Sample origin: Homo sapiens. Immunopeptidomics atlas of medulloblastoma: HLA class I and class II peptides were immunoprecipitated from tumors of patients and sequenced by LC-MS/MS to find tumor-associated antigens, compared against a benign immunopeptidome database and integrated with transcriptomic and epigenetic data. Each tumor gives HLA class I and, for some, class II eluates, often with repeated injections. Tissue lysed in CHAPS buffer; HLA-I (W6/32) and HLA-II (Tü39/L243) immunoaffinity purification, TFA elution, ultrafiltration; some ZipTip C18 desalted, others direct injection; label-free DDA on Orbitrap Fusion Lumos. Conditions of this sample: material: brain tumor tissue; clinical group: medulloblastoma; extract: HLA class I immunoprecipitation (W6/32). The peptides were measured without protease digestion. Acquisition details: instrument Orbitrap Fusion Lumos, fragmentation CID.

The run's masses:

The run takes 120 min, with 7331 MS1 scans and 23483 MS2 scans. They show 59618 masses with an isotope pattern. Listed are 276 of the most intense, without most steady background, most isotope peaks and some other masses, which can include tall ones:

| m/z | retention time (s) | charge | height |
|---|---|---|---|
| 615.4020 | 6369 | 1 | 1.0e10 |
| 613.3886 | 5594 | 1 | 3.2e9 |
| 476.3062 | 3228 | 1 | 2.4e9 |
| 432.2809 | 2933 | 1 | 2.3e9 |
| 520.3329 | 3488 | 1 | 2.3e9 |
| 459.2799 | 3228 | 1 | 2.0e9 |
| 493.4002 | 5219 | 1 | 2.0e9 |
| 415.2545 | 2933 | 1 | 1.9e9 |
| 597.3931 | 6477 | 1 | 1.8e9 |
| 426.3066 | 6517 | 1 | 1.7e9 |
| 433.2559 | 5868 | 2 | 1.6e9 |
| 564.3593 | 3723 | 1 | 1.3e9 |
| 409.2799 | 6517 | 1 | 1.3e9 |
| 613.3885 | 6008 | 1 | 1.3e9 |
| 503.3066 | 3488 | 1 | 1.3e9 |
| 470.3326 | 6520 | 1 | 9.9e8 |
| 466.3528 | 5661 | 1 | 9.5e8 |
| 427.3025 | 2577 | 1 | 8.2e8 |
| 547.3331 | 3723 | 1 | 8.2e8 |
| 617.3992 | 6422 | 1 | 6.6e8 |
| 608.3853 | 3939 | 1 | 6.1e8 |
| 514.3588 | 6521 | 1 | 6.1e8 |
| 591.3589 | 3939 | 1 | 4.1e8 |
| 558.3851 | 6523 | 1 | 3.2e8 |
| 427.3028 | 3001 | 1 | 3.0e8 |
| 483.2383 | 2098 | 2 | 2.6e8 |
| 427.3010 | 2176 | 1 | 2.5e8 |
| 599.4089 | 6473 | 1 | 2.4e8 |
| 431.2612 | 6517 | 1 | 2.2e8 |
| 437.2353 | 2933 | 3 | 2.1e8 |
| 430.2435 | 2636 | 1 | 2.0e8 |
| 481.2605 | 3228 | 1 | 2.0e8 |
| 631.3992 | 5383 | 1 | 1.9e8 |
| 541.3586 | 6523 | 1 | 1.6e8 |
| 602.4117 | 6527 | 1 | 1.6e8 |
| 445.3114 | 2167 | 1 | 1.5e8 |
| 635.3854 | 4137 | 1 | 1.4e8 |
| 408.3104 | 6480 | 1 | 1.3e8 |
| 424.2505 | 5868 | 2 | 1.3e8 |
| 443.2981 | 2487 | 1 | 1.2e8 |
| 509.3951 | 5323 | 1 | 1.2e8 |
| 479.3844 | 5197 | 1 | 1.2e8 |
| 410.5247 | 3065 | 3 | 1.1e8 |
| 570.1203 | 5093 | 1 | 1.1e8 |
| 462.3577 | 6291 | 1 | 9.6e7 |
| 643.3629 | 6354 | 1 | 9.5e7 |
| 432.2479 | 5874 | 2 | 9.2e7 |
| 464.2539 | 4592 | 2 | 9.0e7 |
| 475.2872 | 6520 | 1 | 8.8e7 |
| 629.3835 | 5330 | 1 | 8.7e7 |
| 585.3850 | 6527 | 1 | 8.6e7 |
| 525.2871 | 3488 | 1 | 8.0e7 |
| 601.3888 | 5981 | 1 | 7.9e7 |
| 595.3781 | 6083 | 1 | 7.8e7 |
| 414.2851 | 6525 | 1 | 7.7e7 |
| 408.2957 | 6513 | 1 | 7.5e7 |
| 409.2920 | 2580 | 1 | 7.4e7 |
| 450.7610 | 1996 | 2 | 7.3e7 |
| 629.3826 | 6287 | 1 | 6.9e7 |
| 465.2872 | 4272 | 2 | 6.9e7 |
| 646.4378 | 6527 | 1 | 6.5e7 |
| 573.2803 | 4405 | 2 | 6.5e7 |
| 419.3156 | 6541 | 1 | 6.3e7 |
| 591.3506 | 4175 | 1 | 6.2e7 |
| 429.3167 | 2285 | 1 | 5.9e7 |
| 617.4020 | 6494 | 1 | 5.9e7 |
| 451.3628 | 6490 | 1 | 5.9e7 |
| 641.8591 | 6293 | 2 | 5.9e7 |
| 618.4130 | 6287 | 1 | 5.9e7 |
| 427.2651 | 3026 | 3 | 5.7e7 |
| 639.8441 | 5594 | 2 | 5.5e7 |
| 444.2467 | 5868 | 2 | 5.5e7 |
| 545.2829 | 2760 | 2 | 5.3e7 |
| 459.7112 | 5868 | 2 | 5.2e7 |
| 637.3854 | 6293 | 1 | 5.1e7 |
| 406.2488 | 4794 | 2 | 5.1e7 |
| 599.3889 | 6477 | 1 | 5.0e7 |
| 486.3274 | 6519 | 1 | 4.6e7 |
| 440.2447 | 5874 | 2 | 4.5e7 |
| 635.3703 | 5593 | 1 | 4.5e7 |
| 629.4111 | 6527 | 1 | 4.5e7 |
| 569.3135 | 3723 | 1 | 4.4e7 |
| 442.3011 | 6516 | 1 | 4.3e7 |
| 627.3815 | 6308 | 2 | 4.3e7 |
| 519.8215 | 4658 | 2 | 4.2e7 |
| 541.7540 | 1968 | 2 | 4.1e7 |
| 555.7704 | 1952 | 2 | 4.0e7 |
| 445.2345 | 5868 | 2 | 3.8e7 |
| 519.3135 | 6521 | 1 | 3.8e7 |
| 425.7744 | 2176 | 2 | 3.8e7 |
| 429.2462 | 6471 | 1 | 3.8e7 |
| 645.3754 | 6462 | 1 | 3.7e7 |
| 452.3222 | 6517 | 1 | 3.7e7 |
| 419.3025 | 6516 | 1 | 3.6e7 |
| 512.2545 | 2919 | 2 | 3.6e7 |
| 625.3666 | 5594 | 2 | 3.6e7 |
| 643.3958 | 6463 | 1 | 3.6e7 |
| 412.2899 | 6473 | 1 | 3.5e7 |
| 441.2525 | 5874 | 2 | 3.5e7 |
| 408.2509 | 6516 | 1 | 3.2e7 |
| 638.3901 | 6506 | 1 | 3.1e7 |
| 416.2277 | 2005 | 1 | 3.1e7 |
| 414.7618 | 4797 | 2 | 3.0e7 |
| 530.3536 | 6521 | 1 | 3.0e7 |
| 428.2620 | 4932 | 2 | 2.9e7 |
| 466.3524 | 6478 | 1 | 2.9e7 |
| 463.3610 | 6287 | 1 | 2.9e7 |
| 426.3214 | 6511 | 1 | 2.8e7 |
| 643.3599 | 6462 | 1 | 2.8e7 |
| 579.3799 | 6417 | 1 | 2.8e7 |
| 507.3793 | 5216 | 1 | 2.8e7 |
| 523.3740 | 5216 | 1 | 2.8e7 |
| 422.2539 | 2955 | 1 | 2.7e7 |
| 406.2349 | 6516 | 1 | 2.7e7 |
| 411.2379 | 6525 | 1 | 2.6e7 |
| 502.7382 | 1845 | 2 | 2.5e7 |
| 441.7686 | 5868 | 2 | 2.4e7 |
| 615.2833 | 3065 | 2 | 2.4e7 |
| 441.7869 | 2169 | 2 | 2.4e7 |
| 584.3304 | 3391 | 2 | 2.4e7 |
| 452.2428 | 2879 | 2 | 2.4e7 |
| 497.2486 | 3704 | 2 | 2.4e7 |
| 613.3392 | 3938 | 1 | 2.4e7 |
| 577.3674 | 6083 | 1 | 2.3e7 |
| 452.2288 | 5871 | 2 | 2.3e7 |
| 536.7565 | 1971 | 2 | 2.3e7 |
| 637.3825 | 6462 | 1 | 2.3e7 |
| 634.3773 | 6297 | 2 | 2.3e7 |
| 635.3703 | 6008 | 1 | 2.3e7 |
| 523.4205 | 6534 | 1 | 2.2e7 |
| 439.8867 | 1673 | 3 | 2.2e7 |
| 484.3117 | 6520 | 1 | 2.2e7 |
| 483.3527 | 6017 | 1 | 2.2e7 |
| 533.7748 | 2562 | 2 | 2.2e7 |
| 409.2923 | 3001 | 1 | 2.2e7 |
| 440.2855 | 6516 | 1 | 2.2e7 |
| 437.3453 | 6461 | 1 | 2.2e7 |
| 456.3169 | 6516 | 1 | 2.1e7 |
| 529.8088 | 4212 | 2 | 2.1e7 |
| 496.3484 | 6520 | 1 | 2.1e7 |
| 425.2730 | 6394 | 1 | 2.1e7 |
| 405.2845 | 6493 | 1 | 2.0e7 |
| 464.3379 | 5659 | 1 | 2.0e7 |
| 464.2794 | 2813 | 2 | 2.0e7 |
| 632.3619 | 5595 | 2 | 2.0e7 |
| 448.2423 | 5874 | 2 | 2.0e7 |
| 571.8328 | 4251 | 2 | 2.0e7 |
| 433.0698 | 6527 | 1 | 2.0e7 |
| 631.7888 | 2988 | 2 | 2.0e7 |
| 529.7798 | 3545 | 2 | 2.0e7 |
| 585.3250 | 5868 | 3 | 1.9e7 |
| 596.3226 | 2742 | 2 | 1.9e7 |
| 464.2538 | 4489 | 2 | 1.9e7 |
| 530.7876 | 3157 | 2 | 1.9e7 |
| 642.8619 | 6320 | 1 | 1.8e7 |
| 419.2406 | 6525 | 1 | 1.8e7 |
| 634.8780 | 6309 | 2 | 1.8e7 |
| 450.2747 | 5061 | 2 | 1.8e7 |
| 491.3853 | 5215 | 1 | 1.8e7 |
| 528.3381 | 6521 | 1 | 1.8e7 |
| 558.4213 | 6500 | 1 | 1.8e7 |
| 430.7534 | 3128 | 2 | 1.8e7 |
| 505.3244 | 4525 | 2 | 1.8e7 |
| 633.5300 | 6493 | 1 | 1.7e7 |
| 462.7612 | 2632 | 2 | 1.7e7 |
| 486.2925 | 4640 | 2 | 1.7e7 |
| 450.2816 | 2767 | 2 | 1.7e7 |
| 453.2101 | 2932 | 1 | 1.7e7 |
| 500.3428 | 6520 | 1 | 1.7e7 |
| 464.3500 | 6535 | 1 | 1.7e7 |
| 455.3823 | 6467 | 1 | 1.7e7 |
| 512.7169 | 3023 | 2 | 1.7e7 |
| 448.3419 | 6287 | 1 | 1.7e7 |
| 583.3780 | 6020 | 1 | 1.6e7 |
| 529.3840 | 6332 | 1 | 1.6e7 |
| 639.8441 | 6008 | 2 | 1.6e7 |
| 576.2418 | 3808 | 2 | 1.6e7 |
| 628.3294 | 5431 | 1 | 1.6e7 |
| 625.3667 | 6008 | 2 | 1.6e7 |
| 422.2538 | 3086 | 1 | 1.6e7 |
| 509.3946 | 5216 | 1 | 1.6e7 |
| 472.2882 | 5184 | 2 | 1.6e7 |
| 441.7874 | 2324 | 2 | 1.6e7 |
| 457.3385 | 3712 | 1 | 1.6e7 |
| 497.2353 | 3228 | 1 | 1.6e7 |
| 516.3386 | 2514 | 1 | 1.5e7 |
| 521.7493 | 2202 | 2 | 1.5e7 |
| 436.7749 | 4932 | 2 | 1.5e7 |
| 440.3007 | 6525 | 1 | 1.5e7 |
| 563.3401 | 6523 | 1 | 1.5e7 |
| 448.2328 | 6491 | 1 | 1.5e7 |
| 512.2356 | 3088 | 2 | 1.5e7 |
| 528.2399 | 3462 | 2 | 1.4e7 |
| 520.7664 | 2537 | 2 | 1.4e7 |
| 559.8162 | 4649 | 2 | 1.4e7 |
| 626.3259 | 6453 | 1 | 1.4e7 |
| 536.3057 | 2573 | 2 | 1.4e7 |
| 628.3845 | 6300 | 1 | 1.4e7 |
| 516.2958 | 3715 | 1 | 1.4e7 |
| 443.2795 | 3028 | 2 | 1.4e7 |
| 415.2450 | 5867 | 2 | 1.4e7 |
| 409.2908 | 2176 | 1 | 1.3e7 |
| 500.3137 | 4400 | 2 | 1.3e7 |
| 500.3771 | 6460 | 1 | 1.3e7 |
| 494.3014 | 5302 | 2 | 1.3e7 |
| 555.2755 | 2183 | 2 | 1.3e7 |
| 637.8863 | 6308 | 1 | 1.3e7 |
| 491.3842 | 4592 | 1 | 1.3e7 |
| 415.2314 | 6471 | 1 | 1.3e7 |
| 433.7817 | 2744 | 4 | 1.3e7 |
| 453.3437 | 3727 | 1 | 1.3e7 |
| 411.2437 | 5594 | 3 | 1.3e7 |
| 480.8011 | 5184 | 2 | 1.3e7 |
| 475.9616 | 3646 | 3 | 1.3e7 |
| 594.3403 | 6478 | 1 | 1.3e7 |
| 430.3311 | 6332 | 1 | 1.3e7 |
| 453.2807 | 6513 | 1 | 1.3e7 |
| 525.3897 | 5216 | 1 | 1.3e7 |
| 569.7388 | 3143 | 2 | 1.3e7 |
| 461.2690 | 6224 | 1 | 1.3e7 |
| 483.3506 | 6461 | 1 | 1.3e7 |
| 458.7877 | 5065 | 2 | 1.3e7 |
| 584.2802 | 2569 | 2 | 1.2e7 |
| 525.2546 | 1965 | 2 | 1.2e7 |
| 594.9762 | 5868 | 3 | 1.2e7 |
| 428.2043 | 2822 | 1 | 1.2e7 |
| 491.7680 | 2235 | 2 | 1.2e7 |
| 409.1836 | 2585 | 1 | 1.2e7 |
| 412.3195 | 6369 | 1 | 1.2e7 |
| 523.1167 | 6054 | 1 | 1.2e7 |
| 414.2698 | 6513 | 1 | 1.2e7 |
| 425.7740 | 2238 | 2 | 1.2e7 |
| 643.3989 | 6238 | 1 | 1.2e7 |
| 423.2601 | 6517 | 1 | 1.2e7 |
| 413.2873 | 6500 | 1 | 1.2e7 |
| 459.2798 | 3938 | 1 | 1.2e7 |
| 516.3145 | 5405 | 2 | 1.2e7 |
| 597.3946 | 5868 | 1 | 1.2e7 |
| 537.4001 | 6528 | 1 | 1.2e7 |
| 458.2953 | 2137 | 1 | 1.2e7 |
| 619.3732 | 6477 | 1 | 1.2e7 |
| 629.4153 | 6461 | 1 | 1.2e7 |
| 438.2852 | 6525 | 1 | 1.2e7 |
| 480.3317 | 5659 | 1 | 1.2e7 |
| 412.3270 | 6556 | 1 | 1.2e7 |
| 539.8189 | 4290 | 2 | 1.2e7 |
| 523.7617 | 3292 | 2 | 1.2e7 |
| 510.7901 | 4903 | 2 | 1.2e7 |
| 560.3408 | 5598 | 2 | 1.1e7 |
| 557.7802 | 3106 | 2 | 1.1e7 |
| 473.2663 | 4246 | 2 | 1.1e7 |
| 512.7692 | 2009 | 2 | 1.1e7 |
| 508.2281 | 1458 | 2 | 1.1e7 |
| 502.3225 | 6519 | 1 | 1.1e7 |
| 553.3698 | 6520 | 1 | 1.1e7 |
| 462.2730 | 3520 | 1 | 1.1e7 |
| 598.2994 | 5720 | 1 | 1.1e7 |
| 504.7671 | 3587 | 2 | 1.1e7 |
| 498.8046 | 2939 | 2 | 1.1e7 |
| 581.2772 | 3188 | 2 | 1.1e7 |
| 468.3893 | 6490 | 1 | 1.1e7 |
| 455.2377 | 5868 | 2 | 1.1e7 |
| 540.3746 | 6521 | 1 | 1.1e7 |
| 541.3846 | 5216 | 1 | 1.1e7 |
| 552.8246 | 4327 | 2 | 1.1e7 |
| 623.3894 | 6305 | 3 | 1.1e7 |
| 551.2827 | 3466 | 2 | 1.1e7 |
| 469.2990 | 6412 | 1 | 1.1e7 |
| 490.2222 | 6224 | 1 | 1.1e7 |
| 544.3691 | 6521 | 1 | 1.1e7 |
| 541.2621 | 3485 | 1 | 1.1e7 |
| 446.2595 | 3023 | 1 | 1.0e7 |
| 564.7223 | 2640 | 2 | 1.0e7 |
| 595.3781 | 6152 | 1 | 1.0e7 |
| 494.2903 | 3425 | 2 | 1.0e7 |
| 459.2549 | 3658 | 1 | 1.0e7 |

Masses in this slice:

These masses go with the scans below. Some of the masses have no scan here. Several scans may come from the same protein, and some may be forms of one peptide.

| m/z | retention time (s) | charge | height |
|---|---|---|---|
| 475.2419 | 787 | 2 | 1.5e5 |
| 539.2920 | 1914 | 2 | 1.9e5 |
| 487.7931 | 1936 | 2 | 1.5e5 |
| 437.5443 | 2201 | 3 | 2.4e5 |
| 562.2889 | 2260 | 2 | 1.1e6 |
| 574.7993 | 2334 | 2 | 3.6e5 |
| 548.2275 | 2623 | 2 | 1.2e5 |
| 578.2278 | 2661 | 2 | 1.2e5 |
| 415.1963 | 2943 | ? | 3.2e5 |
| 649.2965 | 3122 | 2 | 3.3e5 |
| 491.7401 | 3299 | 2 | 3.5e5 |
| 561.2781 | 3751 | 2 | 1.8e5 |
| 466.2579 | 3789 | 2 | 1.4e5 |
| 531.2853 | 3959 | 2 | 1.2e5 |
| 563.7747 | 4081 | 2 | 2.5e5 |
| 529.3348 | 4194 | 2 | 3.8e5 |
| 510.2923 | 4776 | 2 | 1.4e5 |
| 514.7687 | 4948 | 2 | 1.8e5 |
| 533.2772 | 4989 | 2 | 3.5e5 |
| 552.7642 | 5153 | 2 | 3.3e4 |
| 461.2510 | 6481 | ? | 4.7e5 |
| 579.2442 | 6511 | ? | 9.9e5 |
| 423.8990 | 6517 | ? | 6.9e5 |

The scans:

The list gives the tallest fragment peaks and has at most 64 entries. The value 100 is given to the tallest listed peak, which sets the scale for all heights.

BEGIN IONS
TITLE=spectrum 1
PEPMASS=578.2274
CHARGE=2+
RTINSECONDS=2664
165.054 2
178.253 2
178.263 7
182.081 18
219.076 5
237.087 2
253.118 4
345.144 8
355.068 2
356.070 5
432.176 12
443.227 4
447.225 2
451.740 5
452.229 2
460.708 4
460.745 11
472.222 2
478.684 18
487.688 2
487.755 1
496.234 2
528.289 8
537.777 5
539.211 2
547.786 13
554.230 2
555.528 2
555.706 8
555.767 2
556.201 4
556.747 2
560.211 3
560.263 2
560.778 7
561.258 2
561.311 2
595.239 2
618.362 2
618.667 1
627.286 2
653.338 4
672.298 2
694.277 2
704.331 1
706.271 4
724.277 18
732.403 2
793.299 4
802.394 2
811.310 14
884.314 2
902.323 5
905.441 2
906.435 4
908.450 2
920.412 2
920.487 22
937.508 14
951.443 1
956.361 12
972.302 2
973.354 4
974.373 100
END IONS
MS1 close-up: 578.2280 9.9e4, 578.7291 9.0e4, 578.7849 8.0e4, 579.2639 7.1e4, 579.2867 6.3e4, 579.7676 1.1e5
Peptide matches:
1. QTESDYSYY | 98%
Protein: UDP-glucose:glycoprotein glucosyltransferase 2 (UGGT2, Q9NYU1)
Peak identities: 182.081 [y1] | 345.144 [y2] | 432.176 [y3] | 595.239 [y4] | 706.271 [b6-H2O] | 724.277 [b6] | 793.299 [b7-H2O] | 811.310 [b7] | 956.361 [b8-H2O] | 974.373 [b8]

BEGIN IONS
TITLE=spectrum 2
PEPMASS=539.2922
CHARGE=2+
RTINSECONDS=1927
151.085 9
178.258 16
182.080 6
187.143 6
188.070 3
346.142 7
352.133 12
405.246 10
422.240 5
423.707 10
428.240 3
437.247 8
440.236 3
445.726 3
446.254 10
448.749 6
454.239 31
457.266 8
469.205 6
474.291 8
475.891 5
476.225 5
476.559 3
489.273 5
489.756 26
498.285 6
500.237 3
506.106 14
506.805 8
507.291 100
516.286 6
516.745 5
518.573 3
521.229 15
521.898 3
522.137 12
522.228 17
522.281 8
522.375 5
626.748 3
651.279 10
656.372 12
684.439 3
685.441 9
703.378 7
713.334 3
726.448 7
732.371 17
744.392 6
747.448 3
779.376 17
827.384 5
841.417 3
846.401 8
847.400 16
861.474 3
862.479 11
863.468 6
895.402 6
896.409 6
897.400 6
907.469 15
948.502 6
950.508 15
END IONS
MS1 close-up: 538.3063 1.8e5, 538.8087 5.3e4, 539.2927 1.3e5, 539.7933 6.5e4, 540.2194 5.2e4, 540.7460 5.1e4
Peptide matches:
1. VAKKLGEM(ox)W | 99%
Protein: High mobility group protein B1 (HMGB1, P09429) (or a close relative)
Peak identities: 352.133 [y2] | 422.240 [y7-CH4SO++] | 428.240 [b8-H2O++] | 437.247 [b8++] | 445.726 [y7-NH3++] | 454.239 [y7++] | 489.756 [y8++] | 507.291 [prec-CH4SO++] | 522.375 [b5-H2O] | 651.279 [y5] | 726.448 [b7] | 779.376 [y6] | 907.469 [y7]

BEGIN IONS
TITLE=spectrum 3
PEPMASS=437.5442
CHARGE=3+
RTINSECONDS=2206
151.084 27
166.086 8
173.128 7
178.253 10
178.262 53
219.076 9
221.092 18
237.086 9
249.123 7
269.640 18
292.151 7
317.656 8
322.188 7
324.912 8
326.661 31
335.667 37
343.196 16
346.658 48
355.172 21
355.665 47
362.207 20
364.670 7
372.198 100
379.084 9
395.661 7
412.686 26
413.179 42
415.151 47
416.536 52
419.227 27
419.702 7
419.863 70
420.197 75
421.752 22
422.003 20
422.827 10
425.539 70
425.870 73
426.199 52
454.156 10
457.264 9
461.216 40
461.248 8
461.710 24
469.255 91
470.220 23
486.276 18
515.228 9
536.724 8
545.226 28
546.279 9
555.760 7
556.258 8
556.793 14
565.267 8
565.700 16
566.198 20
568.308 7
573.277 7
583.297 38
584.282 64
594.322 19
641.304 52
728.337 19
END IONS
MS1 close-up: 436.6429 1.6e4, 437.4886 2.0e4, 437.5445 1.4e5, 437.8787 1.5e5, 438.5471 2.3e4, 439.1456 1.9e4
Peptide matches:
1. RTNPNSGDFRF | 99%
Protein: E3 ubiquitin-protein ligase RLIM (RLIM, Q9NVW2)
Peak identities: 166.086 [y1] | 292.151 [b5++] | 322.188 [y2] | 326.661 [b6-H2O++] | 335.667 [b6++] | 355.172 [b3-NH3] | 355.665 [b7-NH3++] | 364.670 [y6++] | 372.198 [b3] | 412.686 [b8-H2O++] | 413.179 [b8-NH3++] | 461.216 [y8-H2O++] | 461.710 [y8-NH3++] | 469.255 [b4] | 470.220 [y8++] | 573.277 [b10++] | 583.297 [b5] | 584.282 [y4] | 641.304 [y5] | 728.337 [y6]

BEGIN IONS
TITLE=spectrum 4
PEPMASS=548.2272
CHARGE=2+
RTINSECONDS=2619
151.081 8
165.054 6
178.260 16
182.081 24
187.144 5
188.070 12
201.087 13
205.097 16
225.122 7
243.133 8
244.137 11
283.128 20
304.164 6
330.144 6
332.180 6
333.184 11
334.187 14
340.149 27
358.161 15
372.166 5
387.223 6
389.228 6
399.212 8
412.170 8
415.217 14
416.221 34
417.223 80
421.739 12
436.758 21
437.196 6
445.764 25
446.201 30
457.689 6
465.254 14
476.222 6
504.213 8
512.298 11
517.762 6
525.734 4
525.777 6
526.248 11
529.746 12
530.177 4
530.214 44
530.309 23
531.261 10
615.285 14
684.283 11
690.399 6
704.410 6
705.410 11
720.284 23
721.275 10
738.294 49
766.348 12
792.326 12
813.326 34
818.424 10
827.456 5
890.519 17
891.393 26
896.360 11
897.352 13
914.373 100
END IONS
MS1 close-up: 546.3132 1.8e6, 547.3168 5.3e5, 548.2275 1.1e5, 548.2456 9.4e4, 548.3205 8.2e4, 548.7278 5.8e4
Peptide matches:
1. ELDPDNETY | 99%
Protein: Small glutamine-rich tetratricopeptide repeat-containing protein alpha (SGTA, O43765)
Peak identities: 182.081 [y1] | 225.122 [b2-H2O] | 243.133 [b2] | 283.128 [y2] | 340.149 [b3-H2O] | 358.161 [b3] | 412.170 [y3] | 684.283 [b6] | 720.284 [y6-H2O] | 738.294 [y6] | 813.326 [b7] | 896.360 [b8-H2O] | 897.352 [b8-NH3] | 914.373 [b8]

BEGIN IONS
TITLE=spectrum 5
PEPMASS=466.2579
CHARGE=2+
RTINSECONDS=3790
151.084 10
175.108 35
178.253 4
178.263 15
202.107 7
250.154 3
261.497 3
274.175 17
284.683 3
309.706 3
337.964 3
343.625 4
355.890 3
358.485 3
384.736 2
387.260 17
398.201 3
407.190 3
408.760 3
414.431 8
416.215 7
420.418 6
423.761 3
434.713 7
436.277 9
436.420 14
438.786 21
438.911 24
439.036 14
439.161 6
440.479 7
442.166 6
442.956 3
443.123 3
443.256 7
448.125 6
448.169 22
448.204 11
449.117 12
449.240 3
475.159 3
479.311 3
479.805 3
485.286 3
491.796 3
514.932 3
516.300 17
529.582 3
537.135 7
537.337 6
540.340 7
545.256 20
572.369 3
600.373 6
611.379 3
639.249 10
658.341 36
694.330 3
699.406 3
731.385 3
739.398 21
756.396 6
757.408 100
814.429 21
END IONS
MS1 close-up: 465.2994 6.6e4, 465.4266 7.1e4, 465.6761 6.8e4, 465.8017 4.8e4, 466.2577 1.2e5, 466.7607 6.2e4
Peptide matches:
1. SLSQELVGV | 99%
Protein: Zinc finger protein 318 (ZNF318, Q5VUA4)
Peak identities: 175.108 [y2] | 274.175 [y3] | 387.260 [y4] | 398.201 [b4-H2O] | 416.215 [b4] | 516.300 [y5] | 545.256 [b5] | 658.341 [b6] | 731.385 [y7] | 739.398 [b7-H2O] | 757.408 [b7] | 814.429 [b8]

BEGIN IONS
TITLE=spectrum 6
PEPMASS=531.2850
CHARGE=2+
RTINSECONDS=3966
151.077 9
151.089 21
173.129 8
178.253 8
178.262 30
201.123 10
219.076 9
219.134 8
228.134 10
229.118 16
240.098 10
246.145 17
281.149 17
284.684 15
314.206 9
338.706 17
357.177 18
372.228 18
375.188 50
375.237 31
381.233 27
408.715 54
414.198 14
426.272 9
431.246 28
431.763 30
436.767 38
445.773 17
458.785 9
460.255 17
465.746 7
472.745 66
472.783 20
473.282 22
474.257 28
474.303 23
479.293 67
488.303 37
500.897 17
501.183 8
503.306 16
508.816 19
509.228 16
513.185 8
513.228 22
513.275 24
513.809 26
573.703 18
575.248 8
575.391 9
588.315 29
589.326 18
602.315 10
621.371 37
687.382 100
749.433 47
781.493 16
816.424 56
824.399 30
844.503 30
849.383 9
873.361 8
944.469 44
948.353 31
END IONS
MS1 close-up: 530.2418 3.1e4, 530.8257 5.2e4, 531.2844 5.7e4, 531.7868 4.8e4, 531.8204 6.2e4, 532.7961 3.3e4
Peptide matches:
1. QLAFQVEQV | 99%
Protein: Huntingtin-interacting protein 1-related protein (HIP1R, O75146)
Peak identities: 228.134 [y2-H2O] | 229.118 [y2-NH3] | 246.145 [y2] | 357.177 [y3-H2O] | 375.188 [y3] | 460.255 [b4] | 474.257 [y4] | 588.315 [b5] | 602.315 [y5] | 687.382 [b6] | 816.424 [b7]

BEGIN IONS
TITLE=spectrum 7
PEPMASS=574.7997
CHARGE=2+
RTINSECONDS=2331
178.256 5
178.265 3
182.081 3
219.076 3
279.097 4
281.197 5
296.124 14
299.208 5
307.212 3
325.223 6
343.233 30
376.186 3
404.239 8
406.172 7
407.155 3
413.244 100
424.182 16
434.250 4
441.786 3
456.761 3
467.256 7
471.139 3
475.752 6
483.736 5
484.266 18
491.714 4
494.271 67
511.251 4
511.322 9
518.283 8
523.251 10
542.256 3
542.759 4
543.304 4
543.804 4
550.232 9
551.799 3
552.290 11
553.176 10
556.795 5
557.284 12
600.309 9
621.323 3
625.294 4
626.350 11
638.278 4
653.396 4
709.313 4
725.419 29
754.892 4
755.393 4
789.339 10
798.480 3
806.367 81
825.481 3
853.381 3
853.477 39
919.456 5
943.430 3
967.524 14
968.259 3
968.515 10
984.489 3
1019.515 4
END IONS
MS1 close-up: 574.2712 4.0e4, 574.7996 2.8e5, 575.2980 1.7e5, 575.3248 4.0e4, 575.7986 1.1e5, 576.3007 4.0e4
Peptide matches:
1. KTLPADVQNY | 99%
Protein: Protein SCAF11 (SCAF11, Q99590)
Peak identities: 182.081 [y1] | 279.097 [y2-NH3] | 296.124 [y2] | 325.223 [b3-H2O] | 343.233 [b3] | 406.172 [y3-H2O] | 407.155 [y3-NH3] | 424.182 [y3] | 475.752 [b9-NH3++] | 484.266 [b9++] | 511.251 [internal PADVQ] | 511.322 [b5] | 523.251 [y4] | 625.294 [internal PADVQN] | 626.350 [b6] | 638.278 [y5] | 709.313 [y6] | 725.419 [b7] | 789.339 [y7-NH3] | 806.367 [y7] | 825.481 [a8] | 853.477 [b8] | 919.456 [y8] | 967.524 [b9]

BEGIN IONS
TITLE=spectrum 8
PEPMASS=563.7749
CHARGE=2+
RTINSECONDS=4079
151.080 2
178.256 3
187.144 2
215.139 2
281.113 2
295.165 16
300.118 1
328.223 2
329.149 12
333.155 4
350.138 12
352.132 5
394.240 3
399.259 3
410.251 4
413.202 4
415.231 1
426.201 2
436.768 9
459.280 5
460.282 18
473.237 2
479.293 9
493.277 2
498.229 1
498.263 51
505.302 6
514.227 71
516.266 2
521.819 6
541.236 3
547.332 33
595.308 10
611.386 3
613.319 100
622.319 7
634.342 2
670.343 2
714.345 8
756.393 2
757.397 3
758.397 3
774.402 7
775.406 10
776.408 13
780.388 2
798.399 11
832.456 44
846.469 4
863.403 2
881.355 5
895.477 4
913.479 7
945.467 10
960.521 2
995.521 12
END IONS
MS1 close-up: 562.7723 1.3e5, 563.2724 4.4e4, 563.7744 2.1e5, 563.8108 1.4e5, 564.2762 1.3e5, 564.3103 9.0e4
Peptide matches:
1. PSDLTVGQFY | 99%
Protein: Gamma-aminobutyric acid receptor-associated protein-like 1 (GABARAPL1, Q9H0R8) (or a close relative)
Peak identities: 187.144 [internal LT-CO] | 215.139 [internal LT] | 300.118 [b3] | 329.149 [y2] | 333.155 [internal GQF] | 413.202 [b4] | 514.227 [y4] | 595.308 [b6-H2O] | 613.319 [b6] | 670.343 [b7] | 714.345 [y6] | 780.388 [b8-H2O] | 798.399 [b8] | 945.467 [b9]
Likely interfering peptide: HLLEEPIYL (2+), giving 295.165 [y2] | 493.277 [b4] | 505.302 [y4] | 622.319 [b5] | 634.342 [y5] | 832.456 [b7] | 995.521 [b8]

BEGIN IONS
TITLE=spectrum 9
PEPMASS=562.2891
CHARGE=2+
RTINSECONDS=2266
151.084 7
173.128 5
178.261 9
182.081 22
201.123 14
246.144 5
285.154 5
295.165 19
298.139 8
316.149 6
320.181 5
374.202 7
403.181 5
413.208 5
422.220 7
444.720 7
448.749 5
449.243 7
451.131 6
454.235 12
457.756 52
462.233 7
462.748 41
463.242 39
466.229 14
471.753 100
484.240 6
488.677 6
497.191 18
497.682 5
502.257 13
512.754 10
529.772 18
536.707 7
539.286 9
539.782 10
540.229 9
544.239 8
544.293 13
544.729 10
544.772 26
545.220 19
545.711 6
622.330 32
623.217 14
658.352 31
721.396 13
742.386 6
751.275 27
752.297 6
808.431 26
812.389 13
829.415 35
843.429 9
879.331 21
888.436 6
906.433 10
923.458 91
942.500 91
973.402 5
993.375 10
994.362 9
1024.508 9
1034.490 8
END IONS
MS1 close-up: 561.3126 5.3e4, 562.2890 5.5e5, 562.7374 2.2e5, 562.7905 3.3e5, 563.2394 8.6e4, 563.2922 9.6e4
Peptide matches:
1. VTDSVRGNLY | 99%
Protein: Nidogen-1 (NID1, P14543)
Peak identities: 173.128 [a2] | 182.081 [y1] | 201.123 [b2] | 285.154 [internal GNL] | 295.165 [y2] | 298.139 [b3-H2O] | 316.149 [b3] | 403.181 [b4] | 462.233 [y8++] | 462.748 [b9-H2O++] | 463.242 [b9-NH3++] | 466.229 [y4] | 471.753 [b9++] | 484.240 [b5-H2O] | 512.754 [y9++] | 622.330 [y5] | 658.352 [b6] | 721.396 [y6] | 808.431 [y7] | 812.389 [b8-NH3] | 829.415 [b8] | 906.433 [y8-NH3] | 923.458 [y8] | 942.500 [b9] | 1024.508 [y9]

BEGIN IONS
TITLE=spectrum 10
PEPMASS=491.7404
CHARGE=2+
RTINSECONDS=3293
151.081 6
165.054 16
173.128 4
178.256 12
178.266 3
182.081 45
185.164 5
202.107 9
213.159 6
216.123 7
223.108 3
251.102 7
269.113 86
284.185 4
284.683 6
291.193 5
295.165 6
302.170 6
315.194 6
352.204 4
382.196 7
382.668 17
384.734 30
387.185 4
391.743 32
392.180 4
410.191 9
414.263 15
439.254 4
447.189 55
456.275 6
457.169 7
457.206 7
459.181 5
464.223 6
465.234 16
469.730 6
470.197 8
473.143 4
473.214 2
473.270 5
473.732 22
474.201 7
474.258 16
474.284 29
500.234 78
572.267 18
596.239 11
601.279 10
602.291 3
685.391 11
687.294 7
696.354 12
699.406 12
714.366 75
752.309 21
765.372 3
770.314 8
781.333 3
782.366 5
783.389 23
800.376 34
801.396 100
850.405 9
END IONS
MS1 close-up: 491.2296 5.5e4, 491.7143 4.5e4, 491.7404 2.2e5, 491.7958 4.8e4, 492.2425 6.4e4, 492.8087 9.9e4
Peptide matches:
1. LVDGDTLSY | 98%
Protein: SPRY domain-containing protein 3 (SPRYD3, Q8NCJ5)
Peak identities: 182.081 [y1] | 185.164 [a2] | 213.159 [b2] | 251.102 [y2-H2O] | 269.113 [y2] | 302.170 [internal TLS] | 382.196 [y3] | 387.185 [internal GDTL] | 465.234 [y4-H2O] | 500.234 [b5] | 601.279 [b6] | 696.354 [b7-H2O] | 714.366 [b7] | 752.309 [y7-H2O] | 770.314 [y7] | 783.389 [b8-H2O] | 801.396 [b8]

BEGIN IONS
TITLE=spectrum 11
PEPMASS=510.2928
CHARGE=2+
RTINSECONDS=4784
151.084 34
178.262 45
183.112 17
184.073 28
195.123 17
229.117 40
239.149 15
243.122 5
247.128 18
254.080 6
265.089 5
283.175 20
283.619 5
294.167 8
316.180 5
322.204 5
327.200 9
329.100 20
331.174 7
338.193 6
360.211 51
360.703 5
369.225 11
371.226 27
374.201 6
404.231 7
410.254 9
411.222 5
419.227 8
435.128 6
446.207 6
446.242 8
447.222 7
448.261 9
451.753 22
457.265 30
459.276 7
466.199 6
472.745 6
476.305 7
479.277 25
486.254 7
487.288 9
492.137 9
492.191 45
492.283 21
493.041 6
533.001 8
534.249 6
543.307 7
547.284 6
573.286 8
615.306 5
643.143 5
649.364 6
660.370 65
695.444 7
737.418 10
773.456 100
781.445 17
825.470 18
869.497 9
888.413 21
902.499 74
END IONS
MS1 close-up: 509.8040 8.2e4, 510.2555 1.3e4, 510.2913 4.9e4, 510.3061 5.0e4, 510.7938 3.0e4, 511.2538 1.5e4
Peptide matches:
1. PGKYTLIEV | 85%
Protein: Protein mono-ADP-ribosyltransferase PARP3 (PARP3, Q9Y6F1)
Peak identities: 229.117 [y2-H2O] | 247.128 [y2] | 283.175 [b3] | 360.211 [y3] | 446.242 [b4] | 451.753 [b8++] | 457.265 [internal TLIE] | 547.284 [b5] | 660.370 [b6] | 737.418 [y6] | 773.456 [b7] | 902.499 [b8]

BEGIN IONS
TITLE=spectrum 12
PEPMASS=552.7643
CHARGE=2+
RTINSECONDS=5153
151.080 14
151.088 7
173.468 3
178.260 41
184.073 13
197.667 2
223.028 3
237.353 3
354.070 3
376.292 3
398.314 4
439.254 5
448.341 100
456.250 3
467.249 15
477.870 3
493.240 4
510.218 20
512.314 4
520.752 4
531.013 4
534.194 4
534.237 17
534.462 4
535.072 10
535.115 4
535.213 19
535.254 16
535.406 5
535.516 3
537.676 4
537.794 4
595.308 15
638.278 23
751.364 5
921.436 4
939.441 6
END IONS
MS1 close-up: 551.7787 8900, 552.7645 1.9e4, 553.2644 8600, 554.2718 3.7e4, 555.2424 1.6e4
Peptide matches:
1. (pyro)-QELLQTQDF | 99%
Protein: EH domain-containing protein 1 (EHD1, Q9H4M9)
Peak identities: 439.254 [a4] | 467.249 [b4] | 510.218 [y4] | 595.308 [b5] | 638.278 [y5] | 751.364 [y6] | 921.436 [b8-H2O] | 939.441 [b8]

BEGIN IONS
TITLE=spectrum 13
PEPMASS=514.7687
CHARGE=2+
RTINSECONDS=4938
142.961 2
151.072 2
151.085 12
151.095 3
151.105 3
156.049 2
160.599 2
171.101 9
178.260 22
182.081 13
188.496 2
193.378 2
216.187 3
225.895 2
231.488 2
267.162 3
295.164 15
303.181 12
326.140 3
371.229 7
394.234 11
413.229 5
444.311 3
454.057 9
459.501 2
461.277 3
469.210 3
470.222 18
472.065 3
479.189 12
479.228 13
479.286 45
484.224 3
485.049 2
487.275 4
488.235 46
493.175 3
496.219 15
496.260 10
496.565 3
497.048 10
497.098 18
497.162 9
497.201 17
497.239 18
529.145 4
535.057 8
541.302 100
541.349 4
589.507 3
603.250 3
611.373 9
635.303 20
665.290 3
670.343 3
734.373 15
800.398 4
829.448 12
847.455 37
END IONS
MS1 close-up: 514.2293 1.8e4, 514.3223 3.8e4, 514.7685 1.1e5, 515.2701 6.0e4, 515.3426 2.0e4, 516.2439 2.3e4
Peptide matches:
1. SVDSVFVLY | 99%
Protein: Nidogen-1 (NID1, P14543)
Peak identities: 182.081 [y1] | 295.164 [y2] | 394.234 [y3] | 470.222 [b5-H2O] | 488.235 [b5] | 541.302 [y4] | 635.303 [b6] | 734.373 [b7] | 829.448 [b8-H2O] | 847.455 [b8]

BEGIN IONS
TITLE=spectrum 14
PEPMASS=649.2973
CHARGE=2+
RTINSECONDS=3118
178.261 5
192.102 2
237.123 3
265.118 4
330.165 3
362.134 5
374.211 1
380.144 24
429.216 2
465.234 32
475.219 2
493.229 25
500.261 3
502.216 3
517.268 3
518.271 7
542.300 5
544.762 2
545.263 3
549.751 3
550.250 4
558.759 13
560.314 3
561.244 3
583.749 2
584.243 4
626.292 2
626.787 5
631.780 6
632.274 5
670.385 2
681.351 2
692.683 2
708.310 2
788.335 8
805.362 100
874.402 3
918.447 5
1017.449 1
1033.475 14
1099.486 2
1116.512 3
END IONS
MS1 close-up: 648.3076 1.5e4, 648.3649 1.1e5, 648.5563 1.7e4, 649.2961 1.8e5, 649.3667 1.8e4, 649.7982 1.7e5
Peptide matches:
1. YTDIPFHNQY | 99%
Protein: Noelin-3 (OLFM3, Q96PB7)
Peak identities: 237.123 [a2] | 265.118 [b2] | 330.165 [internal TDI] | 362.134 [b3-H2O] | 380.144 [b3] | 465.234 [a4] | 475.219 [b4-H2O] | 493.229 [b4] | 549.751 [b9-H2O++] | 550.250 [b9-NH3++] | 558.759 [b9++] | 561.244 [y4] | 708.310 [y5] | 788.335 [y6-NH3] | 805.362 [y6] | 874.402 [b7] | 918.447 [y7] | 1033.475 [y8] | 1099.486 [b9-NH3] | 1116.512 [b9]

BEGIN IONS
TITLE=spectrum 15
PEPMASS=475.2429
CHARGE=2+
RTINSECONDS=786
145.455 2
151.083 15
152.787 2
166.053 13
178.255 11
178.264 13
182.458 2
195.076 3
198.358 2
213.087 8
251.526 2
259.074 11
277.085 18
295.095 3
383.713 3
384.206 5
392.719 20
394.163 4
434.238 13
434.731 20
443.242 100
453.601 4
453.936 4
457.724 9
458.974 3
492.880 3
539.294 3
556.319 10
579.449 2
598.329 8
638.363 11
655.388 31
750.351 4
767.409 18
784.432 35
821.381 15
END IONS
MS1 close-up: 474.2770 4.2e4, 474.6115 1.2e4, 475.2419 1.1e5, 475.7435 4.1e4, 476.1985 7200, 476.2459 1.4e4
Peptide matches:
1. KAREAVEM(ox) | 90%
Protein: SNW domain-containing protein 1 (SNW1, Q13573)
Peak identities: 166.053 [y1] | 277.085 [y2-H2O] | 295.095 [y2] | 383.713 [b7-H2O++] | 384.206 [b7-NH3++] | 392.719 [b7++] | 394.163 [y3] | 443.242 [prec-CH4SO++] | 539.294 [b5-NH3] | 556.319 [b5] | 638.363 [b6-NH3] | 655.388 [b6] | 750.351 [y6] | 767.409 [b7-NH3] | 784.432 [b7] | 821.381 [y7]

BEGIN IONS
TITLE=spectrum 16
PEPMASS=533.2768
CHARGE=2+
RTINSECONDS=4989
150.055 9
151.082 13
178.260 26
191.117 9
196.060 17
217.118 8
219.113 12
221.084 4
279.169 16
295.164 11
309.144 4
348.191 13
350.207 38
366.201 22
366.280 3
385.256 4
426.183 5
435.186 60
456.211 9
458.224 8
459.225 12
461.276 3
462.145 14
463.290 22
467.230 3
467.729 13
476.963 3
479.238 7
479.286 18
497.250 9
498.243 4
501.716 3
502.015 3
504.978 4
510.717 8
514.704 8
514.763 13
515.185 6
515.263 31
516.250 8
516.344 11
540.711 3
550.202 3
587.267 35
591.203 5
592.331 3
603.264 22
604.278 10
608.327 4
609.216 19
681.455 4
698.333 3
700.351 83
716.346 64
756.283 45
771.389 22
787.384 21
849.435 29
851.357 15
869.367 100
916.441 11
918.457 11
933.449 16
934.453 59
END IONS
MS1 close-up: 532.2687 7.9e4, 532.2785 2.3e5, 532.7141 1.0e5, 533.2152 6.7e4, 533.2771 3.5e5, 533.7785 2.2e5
Peptide matches:
1. ETVQELAIY | 65%
2. TEGVAESLFL | 15%
More than one sequence is compatible with the scan.
Protein: UDP-glucose:glycoprotein glucosyltransferase 2 (UGGT2, Q9NYU1), if the peptide is right
Peak identities for the leading candidate: 295.164 [y2] | 348.191 [y3-H2O] | 366.201 [y3] | 458.224 [b4] | 461.276 [y4-H2O] | 479.286 [y4] | 587.267 [b5] | 608.327 [y5] | 700.351 [b6] | 771.389 [b7]

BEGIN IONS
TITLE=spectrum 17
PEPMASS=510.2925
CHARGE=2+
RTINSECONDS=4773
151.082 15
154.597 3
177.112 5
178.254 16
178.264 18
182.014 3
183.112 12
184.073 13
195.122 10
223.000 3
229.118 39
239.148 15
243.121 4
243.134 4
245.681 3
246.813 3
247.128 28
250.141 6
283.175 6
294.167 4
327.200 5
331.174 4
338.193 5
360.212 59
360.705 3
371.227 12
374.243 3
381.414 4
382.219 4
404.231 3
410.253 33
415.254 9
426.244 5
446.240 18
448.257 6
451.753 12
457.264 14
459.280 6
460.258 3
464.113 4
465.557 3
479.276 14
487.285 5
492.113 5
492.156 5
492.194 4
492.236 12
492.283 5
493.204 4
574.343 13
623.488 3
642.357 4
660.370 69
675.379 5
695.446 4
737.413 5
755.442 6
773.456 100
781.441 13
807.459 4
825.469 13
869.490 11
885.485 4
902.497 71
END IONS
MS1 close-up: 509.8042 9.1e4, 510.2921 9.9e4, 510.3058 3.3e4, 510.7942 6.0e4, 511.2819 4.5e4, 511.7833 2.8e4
The same precursor as scan 11 and at about the same time. Shared peaks include that scan's b4, b6, b7, b8, b8++, y2, y3 and y6.
Peptide matches:
1. PGKYTLIEV | 90%
Protein: Protein mono-ADP-ribosyltransferase PARP3 (PARP3, Q9Y6F1)
Peak identities: 229.118 [y2-H2O] | 243.134 [internal IE] | 247.128 [y2] | 283.175 [b3] | 360.212 [y3] | 446.240 [b4] | 451.753 [b8++] | 457.264 [internal TLIE] | 574.343 [y5] | 642.357 [b6-H2O] | 660.370 [b6] | 737.413 [y6] | 755.442 [b7-H2O] | 773.456 [b7] | 902.497 [b8]

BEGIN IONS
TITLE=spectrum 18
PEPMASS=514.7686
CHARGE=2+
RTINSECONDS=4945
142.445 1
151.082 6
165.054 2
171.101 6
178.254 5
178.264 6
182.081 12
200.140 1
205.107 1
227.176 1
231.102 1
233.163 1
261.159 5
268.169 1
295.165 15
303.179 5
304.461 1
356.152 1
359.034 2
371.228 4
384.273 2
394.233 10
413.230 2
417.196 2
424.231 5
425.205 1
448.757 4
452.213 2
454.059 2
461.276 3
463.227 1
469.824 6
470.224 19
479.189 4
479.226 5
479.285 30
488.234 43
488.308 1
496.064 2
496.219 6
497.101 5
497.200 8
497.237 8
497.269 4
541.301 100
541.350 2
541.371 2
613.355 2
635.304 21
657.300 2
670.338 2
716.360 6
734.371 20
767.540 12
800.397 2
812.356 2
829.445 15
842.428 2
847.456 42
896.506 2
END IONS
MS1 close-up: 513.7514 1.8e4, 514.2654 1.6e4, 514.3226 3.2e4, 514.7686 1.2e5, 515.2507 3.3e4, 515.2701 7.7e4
The same precursor as scan 13 and at about the same time. Recurring here: scan 13's b5, b6, b7, b8, y1, y2, y3 and y4.
Peptide matches:
1. SVDSVFVLY | 99%
Protein: Nidogen-1 (NID1, P14543)
Peak identities: 182.081 [y1] | 295.165 [y2] | 394.233 [y3] | 470.224 [b5-H2O] | 488.234 [b5] | 541.301 [y4] | 635.304 [b6] | 716.360 [b7-H2O] | 734.371 [b7] | 829.445 [b8-H2O] | 842.428 [y7] | 847.456 [b8]

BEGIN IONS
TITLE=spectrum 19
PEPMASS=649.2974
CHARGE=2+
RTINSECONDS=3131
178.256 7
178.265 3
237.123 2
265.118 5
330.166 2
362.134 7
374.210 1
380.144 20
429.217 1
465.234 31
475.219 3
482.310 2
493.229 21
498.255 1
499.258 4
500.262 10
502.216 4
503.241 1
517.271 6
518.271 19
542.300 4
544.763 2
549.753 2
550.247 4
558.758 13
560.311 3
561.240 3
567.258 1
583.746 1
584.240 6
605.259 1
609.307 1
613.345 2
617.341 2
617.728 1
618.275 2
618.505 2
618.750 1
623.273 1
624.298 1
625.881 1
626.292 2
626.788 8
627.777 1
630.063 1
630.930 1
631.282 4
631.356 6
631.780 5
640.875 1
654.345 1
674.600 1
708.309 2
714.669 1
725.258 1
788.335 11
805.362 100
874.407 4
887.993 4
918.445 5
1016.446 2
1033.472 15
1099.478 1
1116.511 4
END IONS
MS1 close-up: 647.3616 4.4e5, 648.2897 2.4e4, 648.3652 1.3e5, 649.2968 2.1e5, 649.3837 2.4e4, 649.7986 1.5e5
Same precursor as scan 14 and at about the same time. Shared peaks include scan 14's b7, b9, b9++, y4, y5, y6, y7 and y8.
Peptide matches:
1. YTDIPFHNQY | 99%
Protein: Noelin-3 (OLFM3, Q96PB7)
Peak identities: 237.123 [a2] | 265.118 [b2] | 330.166 [internal TDI] | 362.134 [b3-H2O] | 380.144 [b3] | 465.234 [a4] | 475.219 [b4-H2O] | 493.229 [b4] | 549.753 [b9-H2O++] | 550.247 [b9-NH3++] | 558.758 [b9++] | 561.240 [y4] | 708.309 [y5] | 788.335 [y6-NH3] | 805.362 [y6] | 874.407 [b7] | 918.445 [y7] | 1016.446 [y8-NH3] | 1033.472 [y8] | 1099.478 [b9-NH3] | 1116.511 [b9]

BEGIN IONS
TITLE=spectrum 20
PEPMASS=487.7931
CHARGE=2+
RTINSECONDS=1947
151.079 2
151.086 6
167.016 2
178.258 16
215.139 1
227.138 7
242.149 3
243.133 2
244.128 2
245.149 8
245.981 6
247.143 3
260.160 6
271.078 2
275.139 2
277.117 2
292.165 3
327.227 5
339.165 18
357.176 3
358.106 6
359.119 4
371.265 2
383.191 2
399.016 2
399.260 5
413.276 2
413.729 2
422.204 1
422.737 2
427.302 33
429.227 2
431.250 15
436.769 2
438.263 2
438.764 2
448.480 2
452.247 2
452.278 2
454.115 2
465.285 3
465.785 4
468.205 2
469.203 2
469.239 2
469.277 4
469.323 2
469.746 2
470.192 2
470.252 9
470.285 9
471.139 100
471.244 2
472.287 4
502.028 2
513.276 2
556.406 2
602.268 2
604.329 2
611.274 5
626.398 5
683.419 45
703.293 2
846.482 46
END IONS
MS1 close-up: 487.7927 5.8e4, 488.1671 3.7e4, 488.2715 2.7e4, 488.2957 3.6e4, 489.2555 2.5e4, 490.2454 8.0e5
Peptide matches: unassigned

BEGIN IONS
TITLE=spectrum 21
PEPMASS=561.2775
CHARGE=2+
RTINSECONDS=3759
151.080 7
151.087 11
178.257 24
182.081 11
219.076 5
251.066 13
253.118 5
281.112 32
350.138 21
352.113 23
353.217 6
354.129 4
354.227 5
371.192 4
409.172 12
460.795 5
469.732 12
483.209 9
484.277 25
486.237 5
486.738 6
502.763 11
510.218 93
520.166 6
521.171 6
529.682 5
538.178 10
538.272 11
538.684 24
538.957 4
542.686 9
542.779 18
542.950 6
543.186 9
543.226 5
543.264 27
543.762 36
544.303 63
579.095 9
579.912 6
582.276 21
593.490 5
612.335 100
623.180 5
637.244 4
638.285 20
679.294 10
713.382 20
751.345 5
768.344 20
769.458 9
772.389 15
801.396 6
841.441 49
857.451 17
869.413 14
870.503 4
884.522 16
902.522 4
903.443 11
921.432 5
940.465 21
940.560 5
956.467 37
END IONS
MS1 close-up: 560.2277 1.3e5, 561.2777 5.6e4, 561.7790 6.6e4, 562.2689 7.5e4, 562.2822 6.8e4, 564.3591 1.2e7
Relative to scan 12, this peptide measures about 17.03 Da heavier. Recurring here: that scan's y4. Moved by the same mass: scan 12's b4 to 484.277, b5 to 612.335, b8 to 956.467.
Peptide matches:
1. QELLQTQDF | 99%
Protein: EH domain-containing protein 1 (EHD1, Q9H4M9)
Peak identities: 281.112 [y2] | 371.192 [b3] | 409.172 [y3] | 484.277 [b4] | 510.218 [y4] | 612.335 [b5] | 713.382 [b6] | 841.441 [b7] | 956.467 [b8]

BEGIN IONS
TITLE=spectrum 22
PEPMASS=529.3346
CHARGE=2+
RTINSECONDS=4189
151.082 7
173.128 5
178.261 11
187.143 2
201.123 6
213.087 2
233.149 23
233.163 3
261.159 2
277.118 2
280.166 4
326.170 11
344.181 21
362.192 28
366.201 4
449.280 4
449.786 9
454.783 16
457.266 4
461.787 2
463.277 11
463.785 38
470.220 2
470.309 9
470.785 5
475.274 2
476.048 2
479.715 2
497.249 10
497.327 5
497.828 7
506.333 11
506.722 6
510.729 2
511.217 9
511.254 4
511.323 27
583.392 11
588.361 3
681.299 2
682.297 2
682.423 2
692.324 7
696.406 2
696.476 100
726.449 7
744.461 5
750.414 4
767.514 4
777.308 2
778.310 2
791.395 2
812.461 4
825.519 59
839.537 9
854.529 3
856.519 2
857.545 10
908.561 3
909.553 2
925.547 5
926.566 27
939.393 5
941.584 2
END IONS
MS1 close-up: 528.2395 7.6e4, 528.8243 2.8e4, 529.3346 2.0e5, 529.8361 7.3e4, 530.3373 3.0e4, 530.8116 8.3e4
Peptide matches:
1. VTIRLLETI | 99%
Protein: Methylsterol monooxygenase 1 (MSMO1, Q15800)
Peak identities: 173.128 [a2] | 201.123 [b2] | 233.149 [y2] | 344.181 [y3-H2O] | 362.192 [y3] | 454.783 [b8-H2O++] | 457.266 [y4-H2O] | 463.785 [b8++] | 470.309 [b4] | 475.274 [y4] | 583.392 [b5] | 588.361 [y5] | 696.476 [b6] | 726.449 [y6-H2O] | 744.461 [y6] | 825.519 [b7] | 839.537 [y7-H2O] | 857.545 [y7] | 908.561 [b8-H2O] | 926.566 [b8]

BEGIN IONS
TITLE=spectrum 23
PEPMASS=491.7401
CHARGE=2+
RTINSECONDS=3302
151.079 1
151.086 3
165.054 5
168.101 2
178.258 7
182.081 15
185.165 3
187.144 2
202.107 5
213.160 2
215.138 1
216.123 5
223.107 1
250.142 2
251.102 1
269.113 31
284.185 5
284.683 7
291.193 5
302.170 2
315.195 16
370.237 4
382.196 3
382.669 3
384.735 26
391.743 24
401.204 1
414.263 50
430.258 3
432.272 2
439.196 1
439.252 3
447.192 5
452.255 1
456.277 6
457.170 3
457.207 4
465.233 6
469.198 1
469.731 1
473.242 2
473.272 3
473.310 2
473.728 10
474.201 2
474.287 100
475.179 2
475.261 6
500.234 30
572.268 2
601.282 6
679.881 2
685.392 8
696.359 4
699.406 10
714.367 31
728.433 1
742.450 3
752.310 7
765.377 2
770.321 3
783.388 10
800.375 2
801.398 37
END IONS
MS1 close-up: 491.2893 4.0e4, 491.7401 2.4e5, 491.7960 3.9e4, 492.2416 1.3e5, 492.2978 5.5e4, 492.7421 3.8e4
The same precursor as scan 10 and at about the same time. Shared peaks include scan 10's b5, b6, b7, b8, y1, y2, y3 and y7.
Peptide matches:
1. LVDGDTLSY | 98%
Protein: SPRY domain-containing protein 3 (SPRYD3, Q8NCJ5)
Peak identities: 182.081 [y1] | 185.165 [a2] | 213.160 [b2] | 251.102 [y2-H2O] | 269.113 [y2] | 302.170 [internal TLS] | 382.196 [y3] | 465.233 [y4-H2O] | 500.234 [b5] | 601.282 [b6] | 696.359 [b7-H2O] | 714.367 [b7] | 752.310 [y7-H2O] | 770.321 [y7] | 783.388 [b8-H2O] | 801.398 [b8]

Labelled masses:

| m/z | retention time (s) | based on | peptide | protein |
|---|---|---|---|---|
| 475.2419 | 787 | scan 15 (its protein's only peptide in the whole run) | KAREAVEM(ox) | SNW1 (rests on one peptide) |
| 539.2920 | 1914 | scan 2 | VAKKLGEM(ox)W | HMGB1 (or a close relative) |
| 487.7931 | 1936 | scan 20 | unlabelled | - |
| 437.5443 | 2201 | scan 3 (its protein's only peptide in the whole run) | RTNPNSGDFRF | RLIM (rests on one peptide) |
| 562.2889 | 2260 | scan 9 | VTDSVRGNLY | NID1 |
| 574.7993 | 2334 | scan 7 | KTLPADVQNY | SCAF11 |
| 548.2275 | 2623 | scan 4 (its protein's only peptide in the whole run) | ELDPDNETY | SGTA (rests on one peptide) |
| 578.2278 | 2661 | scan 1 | QTESDYSYY | UGGT2 |
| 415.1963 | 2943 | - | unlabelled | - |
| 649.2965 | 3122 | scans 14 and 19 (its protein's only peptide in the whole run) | YTDIPFHNQY | OLFM3 (rests on one peptide) |
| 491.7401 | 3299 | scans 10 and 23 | LVDGDTLSY | SPRYD3 |
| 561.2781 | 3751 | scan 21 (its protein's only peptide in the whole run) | QELLQTQDF | EHD1 (rests on one peptide) |
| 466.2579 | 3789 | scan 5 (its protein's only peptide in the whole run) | SLSQELVGV | ZNF318 (rests on one peptide) |
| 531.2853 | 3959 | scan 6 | QLAFQVEQV | HIP1R |
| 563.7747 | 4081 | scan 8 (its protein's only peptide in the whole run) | PSDLTVGQFY | GABARAPL1 (or a close relative) (rests on one peptide) |
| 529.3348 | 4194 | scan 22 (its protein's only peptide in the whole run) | VTIRLLETI | MSMO1 (rests on one peptide) |
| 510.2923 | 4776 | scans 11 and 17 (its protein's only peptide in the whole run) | PGKYTLIEV | PARP3 (rests on one peptide) |
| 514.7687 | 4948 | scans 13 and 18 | SVDSVFVLY | NID1 |
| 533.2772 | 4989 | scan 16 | ETVQELAIY (uncertain) | UGGT2, if the peptide is right |
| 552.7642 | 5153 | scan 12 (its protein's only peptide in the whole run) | (pyro)-QELLQTQDF | EHD1 (rests on one peptide) |
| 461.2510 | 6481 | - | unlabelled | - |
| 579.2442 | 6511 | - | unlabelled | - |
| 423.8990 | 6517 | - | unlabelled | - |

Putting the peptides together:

- Scans 9, 13 and 18: 2 peptides of Nidogen-1 (NID1, P14543). These scans cover residues 634-642 and 1070-1079 of its 1247 residues.